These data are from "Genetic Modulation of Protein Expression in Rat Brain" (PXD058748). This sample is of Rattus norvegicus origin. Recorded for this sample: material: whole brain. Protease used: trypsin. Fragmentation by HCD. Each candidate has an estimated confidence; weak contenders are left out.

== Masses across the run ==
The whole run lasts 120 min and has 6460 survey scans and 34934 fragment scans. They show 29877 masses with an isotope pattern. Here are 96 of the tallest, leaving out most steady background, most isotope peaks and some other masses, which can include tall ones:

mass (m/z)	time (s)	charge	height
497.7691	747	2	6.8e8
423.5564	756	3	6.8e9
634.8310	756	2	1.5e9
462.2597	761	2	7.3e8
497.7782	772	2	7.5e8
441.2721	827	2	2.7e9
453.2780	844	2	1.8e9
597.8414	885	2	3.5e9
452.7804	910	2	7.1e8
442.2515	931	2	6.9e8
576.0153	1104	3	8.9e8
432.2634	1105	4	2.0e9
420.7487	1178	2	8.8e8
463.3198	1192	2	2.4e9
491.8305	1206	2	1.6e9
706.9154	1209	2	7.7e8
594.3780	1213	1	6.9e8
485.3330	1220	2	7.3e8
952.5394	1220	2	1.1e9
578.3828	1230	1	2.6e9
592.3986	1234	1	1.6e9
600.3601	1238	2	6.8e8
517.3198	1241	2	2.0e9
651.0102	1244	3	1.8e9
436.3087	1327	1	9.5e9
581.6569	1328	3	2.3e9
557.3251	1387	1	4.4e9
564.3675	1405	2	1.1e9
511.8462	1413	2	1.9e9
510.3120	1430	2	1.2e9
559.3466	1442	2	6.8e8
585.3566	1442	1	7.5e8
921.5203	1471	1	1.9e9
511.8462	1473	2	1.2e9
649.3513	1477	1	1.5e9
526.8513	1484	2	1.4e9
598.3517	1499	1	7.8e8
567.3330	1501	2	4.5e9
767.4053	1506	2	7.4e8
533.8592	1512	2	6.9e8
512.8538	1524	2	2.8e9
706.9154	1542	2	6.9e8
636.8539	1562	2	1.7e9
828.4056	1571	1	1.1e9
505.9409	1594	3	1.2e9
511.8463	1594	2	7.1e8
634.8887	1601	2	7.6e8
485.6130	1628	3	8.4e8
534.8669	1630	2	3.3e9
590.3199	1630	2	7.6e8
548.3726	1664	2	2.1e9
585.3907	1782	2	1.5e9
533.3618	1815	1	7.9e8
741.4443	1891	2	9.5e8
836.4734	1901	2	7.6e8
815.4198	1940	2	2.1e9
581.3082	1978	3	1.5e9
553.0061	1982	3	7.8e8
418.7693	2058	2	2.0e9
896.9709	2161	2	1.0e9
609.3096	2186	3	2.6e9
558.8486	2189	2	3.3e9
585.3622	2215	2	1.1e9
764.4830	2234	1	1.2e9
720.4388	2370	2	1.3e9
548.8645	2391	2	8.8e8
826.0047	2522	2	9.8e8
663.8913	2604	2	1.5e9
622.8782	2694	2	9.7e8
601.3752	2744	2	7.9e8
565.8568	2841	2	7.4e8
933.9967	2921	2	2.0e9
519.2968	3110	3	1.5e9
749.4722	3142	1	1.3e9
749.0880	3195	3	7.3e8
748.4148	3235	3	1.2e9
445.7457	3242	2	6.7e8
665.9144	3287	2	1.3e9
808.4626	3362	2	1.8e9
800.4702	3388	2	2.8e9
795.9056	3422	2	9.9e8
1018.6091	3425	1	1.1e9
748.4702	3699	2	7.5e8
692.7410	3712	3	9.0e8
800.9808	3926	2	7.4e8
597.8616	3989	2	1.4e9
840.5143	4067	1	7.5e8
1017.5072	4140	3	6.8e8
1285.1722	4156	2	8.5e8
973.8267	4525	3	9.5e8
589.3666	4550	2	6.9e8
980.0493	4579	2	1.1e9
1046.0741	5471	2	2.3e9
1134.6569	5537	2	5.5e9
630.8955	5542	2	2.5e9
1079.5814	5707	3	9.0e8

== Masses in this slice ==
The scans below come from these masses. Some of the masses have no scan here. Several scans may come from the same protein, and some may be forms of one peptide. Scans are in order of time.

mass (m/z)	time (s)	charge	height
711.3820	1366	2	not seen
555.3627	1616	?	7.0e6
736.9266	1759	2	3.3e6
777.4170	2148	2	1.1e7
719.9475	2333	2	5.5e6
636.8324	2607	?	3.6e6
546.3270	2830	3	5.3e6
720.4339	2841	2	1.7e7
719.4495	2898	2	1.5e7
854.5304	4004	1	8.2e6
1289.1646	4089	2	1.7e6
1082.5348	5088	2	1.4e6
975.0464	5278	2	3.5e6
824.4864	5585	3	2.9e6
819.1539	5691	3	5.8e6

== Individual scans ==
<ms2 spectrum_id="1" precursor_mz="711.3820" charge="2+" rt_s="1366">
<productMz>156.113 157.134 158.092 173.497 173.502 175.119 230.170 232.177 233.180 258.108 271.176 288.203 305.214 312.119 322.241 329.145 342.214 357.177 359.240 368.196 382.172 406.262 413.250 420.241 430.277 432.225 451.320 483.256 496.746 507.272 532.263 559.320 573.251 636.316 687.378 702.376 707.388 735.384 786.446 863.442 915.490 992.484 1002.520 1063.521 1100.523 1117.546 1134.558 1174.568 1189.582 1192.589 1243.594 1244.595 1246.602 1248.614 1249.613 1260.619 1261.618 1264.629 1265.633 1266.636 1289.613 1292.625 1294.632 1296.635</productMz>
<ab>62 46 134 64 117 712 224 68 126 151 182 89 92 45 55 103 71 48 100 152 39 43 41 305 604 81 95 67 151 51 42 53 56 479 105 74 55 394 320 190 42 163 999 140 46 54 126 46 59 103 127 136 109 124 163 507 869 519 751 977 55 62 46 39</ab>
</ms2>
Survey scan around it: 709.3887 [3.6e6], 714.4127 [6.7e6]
Possible sequences: {"[TMTpro]-DSEVQEAALR": "near certain"}
Protein: RCG56136, isoform CRA_a (Tmf1, A6IBF4)
Peak annotations: 1002.520 = y9, 175.119 = y1, 430.277 = y4, 636.316 = b3, 735.384 = b4, 786.446 = y7, 420.241 = b1, 863.442 = b5, 271.176 = y2-NH3, 992.484 = b6, 258.108 = int QE, 1063.521 = b7, 158.092 = y1-NH3, 1134.558 = b8, 687.378 = y6, 329.145 = int QEA, 359.240 = y3, 305.214 = whole tag, 288.203 = y2, 702.376 = parent-H2O(2+), 342.214 = y3-NH3, 707.388 = a4, 559.320 = y5, 507.272 = b2, 357.177 = int EVQ, 915.490 = y8, 413.250 = y4-NH3

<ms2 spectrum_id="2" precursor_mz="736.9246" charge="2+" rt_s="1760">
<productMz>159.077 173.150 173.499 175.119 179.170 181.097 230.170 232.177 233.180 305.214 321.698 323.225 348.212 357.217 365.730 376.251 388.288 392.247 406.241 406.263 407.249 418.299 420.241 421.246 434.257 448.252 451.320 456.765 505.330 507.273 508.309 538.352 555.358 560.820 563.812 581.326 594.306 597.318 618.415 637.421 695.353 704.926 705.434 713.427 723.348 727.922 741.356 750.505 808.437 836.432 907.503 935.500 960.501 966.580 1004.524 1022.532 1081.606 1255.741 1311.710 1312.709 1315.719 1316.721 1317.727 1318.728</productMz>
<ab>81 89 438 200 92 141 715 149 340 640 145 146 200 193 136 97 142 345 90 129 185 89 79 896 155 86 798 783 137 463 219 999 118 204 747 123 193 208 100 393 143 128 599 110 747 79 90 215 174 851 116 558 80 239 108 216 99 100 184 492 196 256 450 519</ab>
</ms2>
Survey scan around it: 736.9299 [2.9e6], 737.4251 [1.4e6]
Possible sequences: {"[TMTpro]-SDSELVSK[TMTpro]": "near certain"}
Protein: phosphatidate phosphatase (Lpin1, A6HAS6)
Peak annotations: 538.352 = y2, 836.432 = b5, 451.320 = y1, 723.348 = b4, 305.214 = whole tag, 935.500 = b6, 507.273 = b2, 637.421 = y3, 392.247 = b1, 966.580 = y6, 1022.532 = b7, 750.505 = y4, 594.306 = b3, 808.437 = a5, 695.353 = a4, 907.503 = a6, 1004.524 = b7-H2O, 1081.606 = y7, 727.922 = parent-H2O(2+)

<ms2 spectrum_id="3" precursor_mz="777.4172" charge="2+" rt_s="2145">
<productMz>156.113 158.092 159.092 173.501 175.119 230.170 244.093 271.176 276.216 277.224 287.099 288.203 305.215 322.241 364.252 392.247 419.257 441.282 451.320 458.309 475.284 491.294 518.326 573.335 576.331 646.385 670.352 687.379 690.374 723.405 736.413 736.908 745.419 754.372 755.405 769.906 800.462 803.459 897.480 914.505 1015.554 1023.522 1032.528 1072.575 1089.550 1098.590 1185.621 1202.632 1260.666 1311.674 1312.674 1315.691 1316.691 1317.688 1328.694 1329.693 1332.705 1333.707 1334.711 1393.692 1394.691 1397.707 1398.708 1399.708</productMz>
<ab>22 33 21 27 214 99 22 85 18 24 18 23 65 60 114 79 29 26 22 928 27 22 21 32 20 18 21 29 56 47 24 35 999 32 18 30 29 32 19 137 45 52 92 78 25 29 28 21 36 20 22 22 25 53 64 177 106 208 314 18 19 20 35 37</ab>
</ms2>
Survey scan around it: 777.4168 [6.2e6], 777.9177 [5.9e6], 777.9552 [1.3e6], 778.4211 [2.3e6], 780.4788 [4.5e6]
Possible sequences: {"[TMTpro]-SM[Oxidation]TNINDGLLR": "near certain"}
Protein: Inter-alpha-trypsin inhibitor heavy chain H3 (Itih3, Q63416)
Peak annotations: 745.419 = parent-CH4SO(2+), 458.309 = y4, 175.119 = y1, 914.505 = y8, 364.252 = a1, 1032.528 = b7-CH4SO, 271.176 = y2-NH3, 392.247 = b1, 305.215 = whole tag, 690.374 = b4-CH4SO, 1015.554 = y9, 158.092 = y1-NH3, 573.335 = y5, 754.372 = b4, 803.459 = b5-CH4SO, 1098.590 = y10-CH4SO, 687.379 = y6, 800.462 = y7, 475.284 = b2-CH4SO, 441.282 = y4-NH3, 1089.550 = b8-CH4SO, 288.203 = y2, 1202.632 = b9-CH4SO, 670.352 = y6-NH3, 576.331 = b3-CH4SO, 897.480 = y8-NH3, 287.099 = int NDG

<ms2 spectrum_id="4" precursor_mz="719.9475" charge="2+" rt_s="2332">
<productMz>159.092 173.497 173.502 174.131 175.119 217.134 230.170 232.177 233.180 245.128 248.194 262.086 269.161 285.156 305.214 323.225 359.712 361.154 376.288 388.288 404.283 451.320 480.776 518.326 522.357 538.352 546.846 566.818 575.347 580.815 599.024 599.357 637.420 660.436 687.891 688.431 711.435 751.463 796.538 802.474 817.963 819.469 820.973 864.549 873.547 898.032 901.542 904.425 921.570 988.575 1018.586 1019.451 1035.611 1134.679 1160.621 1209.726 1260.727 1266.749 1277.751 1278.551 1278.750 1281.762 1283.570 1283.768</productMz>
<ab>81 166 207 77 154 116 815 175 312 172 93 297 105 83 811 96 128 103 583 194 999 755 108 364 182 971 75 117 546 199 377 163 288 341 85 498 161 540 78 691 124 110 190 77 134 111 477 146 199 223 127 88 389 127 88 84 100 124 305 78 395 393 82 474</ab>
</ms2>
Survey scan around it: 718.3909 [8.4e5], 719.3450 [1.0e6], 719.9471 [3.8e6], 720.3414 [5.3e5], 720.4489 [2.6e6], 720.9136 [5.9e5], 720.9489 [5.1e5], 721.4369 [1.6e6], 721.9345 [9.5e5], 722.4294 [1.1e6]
Possible sequences: {"[TMTpro]-VNGINVSK[TMTpro]": "near certain"}
Protein: Phosphatidylinositol-3,4,5-trisphosphate-dependent Rac exchange factor 2 (Prex2, A0ABK0L6V7)
Peak annotations: 404.283 = b1, 538.352 = y2, 305.214 = whole tag, 451.320 = y1, 802.474 = b5, 376.288 = a1, 575.347 = b3, 751.463 = y4, 688.431 = b4, 901.542 = b6, 1035.611 = y7, 518.326 = b2, 660.436 = a4, 637.420 = y3, 988.575 = b7, 921.570 = y6, 711.435 = parent-NH3(2+), 873.547 = a6, 1018.586 = y7-NH3, 285.156 = int NGI, 864.549 = y5

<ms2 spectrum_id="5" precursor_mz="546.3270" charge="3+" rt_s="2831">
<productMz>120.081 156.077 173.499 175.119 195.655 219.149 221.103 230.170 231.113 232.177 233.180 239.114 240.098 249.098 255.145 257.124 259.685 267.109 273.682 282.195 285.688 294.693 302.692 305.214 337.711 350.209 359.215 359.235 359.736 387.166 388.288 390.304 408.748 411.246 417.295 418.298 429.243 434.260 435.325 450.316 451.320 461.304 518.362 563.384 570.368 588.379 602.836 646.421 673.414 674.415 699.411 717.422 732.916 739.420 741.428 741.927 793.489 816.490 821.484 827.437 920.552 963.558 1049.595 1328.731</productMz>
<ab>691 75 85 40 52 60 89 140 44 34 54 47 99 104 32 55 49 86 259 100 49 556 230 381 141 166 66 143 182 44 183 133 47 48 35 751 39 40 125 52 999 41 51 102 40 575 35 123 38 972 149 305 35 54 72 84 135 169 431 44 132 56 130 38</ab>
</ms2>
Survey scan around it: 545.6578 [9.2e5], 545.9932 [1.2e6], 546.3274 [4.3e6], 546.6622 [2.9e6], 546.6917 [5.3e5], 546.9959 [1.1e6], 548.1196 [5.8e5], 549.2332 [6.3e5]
Possible sequences: {"[TMTpro]-LQQFVEHK[TMTpro]": "near certain"}
Protein: Microtubule-actin cross-linking factor 1 (Macf1, D3ZHV2)
Peak annotations: 451.320 = y1, 674.415 = b3, 418.298 = b1, 120.081 = imm F, 588.379 = y2, 294.693 = y2(2+), 821.484 = b4, 305.214 = whole tag, 717.422 = y3, 816.490 = y4, 350.209 = y3-H2O(2+), 699.411 = y3-H2O, 793.489 = a4, 390.304 = a1, 920.552 = b5, 1049.595 = b6, 646.421 = a3, 249.098 = int EH-H2O, 267.109 = int EH, 359.215 = y3(2+), 963.558 = y5, 257.124 = int QQ, 518.362 = a2, 239.114 = int EH-CO, 408.748 = y4(2+), 570.368 = y2-H2O

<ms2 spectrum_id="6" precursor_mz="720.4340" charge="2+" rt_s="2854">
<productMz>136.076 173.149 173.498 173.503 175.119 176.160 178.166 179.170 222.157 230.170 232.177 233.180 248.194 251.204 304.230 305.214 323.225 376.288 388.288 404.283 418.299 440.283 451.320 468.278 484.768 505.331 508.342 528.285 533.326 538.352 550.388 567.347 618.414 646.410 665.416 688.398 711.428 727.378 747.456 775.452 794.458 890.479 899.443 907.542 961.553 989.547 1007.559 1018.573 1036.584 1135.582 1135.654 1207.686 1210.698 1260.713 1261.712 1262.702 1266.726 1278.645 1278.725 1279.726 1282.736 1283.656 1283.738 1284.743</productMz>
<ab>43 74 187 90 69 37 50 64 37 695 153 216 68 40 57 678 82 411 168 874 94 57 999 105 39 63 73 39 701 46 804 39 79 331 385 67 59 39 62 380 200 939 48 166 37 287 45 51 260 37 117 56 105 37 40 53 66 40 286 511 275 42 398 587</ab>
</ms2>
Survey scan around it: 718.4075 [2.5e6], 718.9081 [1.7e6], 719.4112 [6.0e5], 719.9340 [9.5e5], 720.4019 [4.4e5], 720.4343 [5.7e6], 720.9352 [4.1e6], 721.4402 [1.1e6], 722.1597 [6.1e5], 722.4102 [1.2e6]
Possible sequences: {"[TMTpro]-LDLEDVK[TMTpro]": "near certain"}
Protein: RCG56136, isoform CRA_a (Tmf1, A6IBF4)
Peak annotations: 451.320 = y1, 890.479 = b5, 550.388 = y2, 533.326 = b2, 305.214 = whole tag, 665.416 = y3, 775.452 = b4, 646.410 = b3, 989.547 = b6, 794.458 = y4, 907.542 = y5, 418.299 = b1, 618.414 = a3, 505.331 = a2, 747.456 = a4, 711.428 = parent-H2O(2+), 961.553 = a6

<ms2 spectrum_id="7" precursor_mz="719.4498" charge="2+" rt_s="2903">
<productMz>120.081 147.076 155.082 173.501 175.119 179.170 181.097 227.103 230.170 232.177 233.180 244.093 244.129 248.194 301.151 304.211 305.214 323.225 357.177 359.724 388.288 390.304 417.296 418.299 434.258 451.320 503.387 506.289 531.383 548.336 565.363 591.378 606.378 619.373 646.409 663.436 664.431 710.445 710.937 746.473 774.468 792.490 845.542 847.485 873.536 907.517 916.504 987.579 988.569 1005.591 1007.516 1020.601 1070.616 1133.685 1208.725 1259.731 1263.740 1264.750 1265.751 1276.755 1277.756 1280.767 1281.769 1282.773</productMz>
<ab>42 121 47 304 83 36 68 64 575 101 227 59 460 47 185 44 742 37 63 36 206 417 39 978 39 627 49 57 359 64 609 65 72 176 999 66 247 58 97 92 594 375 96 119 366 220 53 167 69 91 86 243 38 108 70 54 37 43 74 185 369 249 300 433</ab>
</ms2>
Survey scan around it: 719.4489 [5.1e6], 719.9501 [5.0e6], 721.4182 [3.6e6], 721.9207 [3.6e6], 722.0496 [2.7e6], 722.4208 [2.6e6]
Possible sequences: {"[TMTpro]-LLDQVNK[TMTpro]": "near certain"}
Protein: Glypican 5 (Gpc5, A0ABK0LRH5)
Peak annotations: 646.409 = b3, 418.299 = b1, 305.214 = whole tag, 451.320 = y1, 565.363 = y2, 774.468 = b4, 390.304 = a1, 792.490 = y4, 873.536 = b5, 531.383 = b2, 664.431 = y3, 1020.601 = y6, 907.517 = y5, 987.579 = b6, 710.937 = parent-NH3(2+), 845.542 = a5, 746.473 = a4, 548.336 = y2-NH3, 357.177 = int LDQ, 244.093 = int DQ, 710.445 = parent-H2O(2+), 503.387 = a2

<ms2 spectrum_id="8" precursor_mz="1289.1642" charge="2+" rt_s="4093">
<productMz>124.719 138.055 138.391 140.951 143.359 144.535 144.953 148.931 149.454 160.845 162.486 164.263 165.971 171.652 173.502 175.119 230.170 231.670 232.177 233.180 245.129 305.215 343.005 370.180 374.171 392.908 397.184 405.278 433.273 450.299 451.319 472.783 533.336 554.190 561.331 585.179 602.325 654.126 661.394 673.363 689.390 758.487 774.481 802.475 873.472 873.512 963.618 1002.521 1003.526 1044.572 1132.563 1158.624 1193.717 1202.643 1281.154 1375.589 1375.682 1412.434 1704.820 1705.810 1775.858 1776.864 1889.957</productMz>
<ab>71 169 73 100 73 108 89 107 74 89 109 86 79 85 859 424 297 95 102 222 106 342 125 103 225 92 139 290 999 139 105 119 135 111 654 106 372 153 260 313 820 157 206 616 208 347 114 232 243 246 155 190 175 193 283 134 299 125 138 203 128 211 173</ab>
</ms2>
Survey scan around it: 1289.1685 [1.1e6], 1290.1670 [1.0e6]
Possible sequences: {"[TMTpro]-QQQLAGNGTPFEESLAGLQER": "near certain"}
Protein: Signal transducer and activator of transcription (Stat6, A0ABK0M257)
Peak annotations: 433.273 = b1, 689.390 = b3, 561.331 = b2, 802.475 = b4, 175.119 = y1, 602.325 = y5, 873.512 = b5, 305.215 = whole tag, 673.363 = y6, 1375.682 = y12, 405.278 = a1, 661.394 = a3, 1044.572 = b7, 1003.526 = y9 iso1, 1002.521 = y9, 374.171 = int PFE, 1776.864 = y17 iso1, 873.472 = y8, 774.481 = a4, 1202.643 = b9, 533.336 = a2, 1775.858 = y17, 245.129 = int PF

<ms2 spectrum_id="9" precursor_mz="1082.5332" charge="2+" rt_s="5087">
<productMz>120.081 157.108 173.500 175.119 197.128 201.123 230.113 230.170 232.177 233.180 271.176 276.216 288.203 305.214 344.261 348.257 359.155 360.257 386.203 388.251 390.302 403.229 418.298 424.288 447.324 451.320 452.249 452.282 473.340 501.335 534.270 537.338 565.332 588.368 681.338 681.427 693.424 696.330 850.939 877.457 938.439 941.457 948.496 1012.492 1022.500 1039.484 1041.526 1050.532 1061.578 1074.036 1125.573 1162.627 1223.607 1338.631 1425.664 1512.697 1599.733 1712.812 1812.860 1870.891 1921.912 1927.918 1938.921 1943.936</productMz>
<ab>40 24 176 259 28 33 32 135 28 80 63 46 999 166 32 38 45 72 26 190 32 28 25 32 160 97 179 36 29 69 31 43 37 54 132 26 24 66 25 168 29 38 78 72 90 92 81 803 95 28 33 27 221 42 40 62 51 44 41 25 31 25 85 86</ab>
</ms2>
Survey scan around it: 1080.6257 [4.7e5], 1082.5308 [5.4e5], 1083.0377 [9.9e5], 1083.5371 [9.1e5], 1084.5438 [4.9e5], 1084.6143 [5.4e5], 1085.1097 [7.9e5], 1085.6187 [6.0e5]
Possible sequences: {"[TMTpro]-M[Oxidation]ISSSDAITQEFMDLR": "near certain"}
Protein: Microtubule-actin cross-linking factor 1 (Macf1, D3ZHV2)
Peak annotations: 288.203 = y2, 1050.532 = parent-CH4SO(2+), 175.119 = y1, 1223.607 = y10, 452.249 = b1, 877.457 = b6-CH4SO, 305.214 = whole tag, 681.338 = y5, 1061.578 = b8-CH4SO, 1039.484 = y8, 948.496 = b7-CH4SO, 1012.492 = b7, 501.335 = b2-CH4SO, 271.176 = y2-NH3, 1512.697 = y13, 588.368 = b3-CH4SO, 1599.733 = y14, 359.155 = int TQE, 1712.812 = y15, 537.338 = a2, 1338.631 = y11, 1812.860 = b14-CH4SO, 120.081 = imm F, 1425.664 = y12, 941.457 = b6, 565.332 = b2, 201.123 = int IS, 1125.573 = b8, 230.113 = int TQ, 534.270 = y4, 938.439 = y7, 403.229 = y3, 1162.627 = b9-CH4SO, 386.203 = y3-NH3, 157.108 = y1-H2O

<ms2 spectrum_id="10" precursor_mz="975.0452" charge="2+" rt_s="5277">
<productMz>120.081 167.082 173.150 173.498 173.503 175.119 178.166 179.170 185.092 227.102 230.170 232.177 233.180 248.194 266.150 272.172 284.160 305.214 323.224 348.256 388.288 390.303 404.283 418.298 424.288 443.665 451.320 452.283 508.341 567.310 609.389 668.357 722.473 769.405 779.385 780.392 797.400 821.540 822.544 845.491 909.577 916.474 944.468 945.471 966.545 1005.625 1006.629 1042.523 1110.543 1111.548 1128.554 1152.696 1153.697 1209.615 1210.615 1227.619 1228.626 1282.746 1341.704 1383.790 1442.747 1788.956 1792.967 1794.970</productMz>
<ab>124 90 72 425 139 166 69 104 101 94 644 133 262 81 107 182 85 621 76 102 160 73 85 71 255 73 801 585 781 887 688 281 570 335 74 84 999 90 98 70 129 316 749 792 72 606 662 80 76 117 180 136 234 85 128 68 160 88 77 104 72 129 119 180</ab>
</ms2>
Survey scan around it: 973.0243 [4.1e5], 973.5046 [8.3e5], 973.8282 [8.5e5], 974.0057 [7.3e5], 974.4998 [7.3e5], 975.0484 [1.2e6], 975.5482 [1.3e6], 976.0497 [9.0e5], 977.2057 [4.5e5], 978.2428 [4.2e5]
Possible sequences: {"[TMTpro]-FDTEFPSVLTGK[TMTpro]": "near certain"}
Protein: RCG38117 (Chic1, A6IUY9)
Peak annotations: 797.400 = b4, 567.310 = b2, 451.320 = y1, 945.471 = b5 iso1, 508.341 = y2, 944.468 = b5, 609.389 = y3, 1006.629 = y7 iso1, 305.214 = whole tag, 1005.625 = y7, 452.283 = b1, 722.473 = y4, 769.405 = a4, 916.474 = a5, 668.357 = b3, 424.288 = a1, 1128.554 = b7, 1152.696 = y8, 120.081 = imm F, 266.150 = int PSV-H2O, 185.092 = int PS, 167.082 = int PS-H2O, 821.540 = y5, 284.160 = int PSV, 1209.615 = b8-H2O, 1110.543 = b7-H2O, 779.385 = b4-H2O, 1227.619 = b8

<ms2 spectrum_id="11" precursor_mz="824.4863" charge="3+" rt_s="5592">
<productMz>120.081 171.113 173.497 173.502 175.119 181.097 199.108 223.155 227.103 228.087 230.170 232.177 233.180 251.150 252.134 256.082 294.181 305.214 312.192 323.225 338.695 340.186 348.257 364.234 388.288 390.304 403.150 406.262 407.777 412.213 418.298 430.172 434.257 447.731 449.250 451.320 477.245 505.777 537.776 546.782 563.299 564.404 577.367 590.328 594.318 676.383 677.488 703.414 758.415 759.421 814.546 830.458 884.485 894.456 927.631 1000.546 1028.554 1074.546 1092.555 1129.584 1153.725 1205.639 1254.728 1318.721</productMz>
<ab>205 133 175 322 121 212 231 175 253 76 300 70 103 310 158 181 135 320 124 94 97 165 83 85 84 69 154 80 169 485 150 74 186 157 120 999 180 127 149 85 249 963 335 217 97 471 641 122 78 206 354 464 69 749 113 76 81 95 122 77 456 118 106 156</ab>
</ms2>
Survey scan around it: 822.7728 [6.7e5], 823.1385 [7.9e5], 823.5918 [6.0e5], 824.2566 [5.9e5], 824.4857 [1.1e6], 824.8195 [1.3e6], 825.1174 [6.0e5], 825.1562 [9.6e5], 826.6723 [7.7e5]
Possible sequences: {"[TMTpro]-EELM[Oxidation]APTLLPELHLLK[TMTpro]": "near certain"}
Protein: Anaphase-promoting complex subunit 1 (Anapc1, A6HQ36)
Peak annotations: 451.320 = y1, 564.404 = y2, 894.456 = b5, 677.488 = y3, 676.383 = b3, 830.458 = b5-CH4SO, 1153.725 = y7, 814.546 = y4, 577.367 = y7(2+), 305.214 = whole tag, 251.150 = int LH, 227.103 = int PE, 563.299 = b2, 199.108 = int PT, 590.328 = int PELHL, 181.097 = int PT-H2O, 759.421 = b4-CH4SO, 434.257 = b1, 477.245 = int PELH, 223.155 = int LH-CO, 407.777 = y4(2+), 340.186 = int LPE, 1318.721 = b9, 294.181 = int PTL-H2O, 171.113 = int PT-CO, 312.192 = int PTL, 703.414 = int PELHLL, 1092.555 = b7, 1205.639 = b8, 927.631 = y5, 1254.728 = b9-CH4SO, 1074.546 = b7-H2O, 364.234 = int LHL, 1028.554 = b7-CH4SO, 406.262 = a1

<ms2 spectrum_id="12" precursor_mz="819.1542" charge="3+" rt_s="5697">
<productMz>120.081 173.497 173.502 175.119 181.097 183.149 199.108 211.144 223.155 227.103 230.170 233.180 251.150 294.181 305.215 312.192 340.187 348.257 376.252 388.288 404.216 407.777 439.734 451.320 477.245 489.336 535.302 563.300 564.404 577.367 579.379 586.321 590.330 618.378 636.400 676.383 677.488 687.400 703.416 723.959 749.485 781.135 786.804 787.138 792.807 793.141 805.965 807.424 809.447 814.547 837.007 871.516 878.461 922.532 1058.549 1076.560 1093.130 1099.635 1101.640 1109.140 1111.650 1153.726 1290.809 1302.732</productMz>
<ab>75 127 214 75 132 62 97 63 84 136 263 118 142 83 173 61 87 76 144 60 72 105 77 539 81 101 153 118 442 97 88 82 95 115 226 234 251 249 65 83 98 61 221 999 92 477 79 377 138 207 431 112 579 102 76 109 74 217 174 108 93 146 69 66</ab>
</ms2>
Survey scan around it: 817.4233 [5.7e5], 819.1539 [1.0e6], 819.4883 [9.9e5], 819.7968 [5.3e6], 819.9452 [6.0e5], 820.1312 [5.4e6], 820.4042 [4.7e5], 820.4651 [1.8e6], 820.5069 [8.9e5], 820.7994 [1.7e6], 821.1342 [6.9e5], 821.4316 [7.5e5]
Compared with scan 11, this peptide measures about 16.00 Da lighter. The peaks in common include that scan's b3, y1, y2, y3, y4, y4(2+), y7 and y7(2+). Moved by the same mass: that scan's b5 to 878.461, b7 to 1076.560, b9 to 1302.732.
Possible sequences: {"[TMTpro]-EELMAPTLLPELHLLK[TMTpro]": "near certain"}
Protein: Anaphase-promoting complex subunit 1 (Anapc1, A6HQ36)
Peak annotations: 878.461 = b5, 451.320 = y1, 564.404 = y2, 807.424 = b4, 677.488 = y3, 676.383 = b3, 814.547 = y4, 305.215 = whole tag, 535.302 = a2, 1153.726 = y7, 563.300 = b2, 1076.560 = b7, 407.777 = y4(2+), 577.367 = y7(2+), 590.330 = int PELHL, 340.187 = int LPE, 294.181 = int PTL-H2O, 477.245 = int PELH, 1058.549 = b7-H2O, 1302.732 = b9, 703.416 = int PELHLL, 312.192 = int PTL

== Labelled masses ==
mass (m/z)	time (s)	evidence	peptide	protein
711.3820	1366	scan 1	[TMTpro]-DSEVQEAALR	Tmf1
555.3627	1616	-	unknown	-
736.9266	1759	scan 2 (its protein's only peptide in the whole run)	[TMTpro]-SDSELVSK[TMTpro]	Lpin1 (rests on one peptide)
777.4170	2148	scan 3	[TMTpro]-SM[Oxidation]TNINDGLLR	Itih3
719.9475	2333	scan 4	[TMTpro]-VNGINVSK[TMTpro]	Prex2
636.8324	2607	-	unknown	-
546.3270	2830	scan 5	[TMTpro]-LQQFVEHK[TMTpro]	Macf1
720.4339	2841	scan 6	[TMTpro]-LDLEDVK[TMTpro]	Tmf1
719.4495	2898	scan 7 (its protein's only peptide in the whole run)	[TMTpro]-LLDQVNK[TMTpro]	Gpc5 (rests on one peptide)
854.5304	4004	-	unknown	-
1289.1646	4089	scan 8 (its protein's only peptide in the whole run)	[TMTpro]-QQQLAGNGTPFEESLAGLQER	Stat6 (rests on one peptide)
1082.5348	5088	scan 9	[TMTpro]-M[Oxidation]ISSSDAITQEFMDLR	Macf1
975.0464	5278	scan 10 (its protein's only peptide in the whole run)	[TMTpro]-FDTEFPSVLTGK[TMTpro]	Chic1 (rests on one peptide)
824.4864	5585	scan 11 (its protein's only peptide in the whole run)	[TMTpro]-EELM[Oxidation]APTLLPELHLLK[TMTpro]	Anapc1 (rests on one peptide)
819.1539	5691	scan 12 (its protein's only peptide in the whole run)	[TMTpro]-EELMAPTLLPELHLLK[TMTpro]	Anapc1 (rests on one peptide)

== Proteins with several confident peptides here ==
- Scans 1 and 6: 2 peptides of RCG56136, isoform CRA_a (Tmf1, A6IBF4). These scans cover residues 678-687 and 1071-1077 of its 1093 residues.
- Scans 5 and 9: 2 peptides of Microtubule-actin cross-linking factor 1 (Macf1, D3ZHV2). These scans cover residues 1374-1389 and 2166-2173 of its 5430 residues.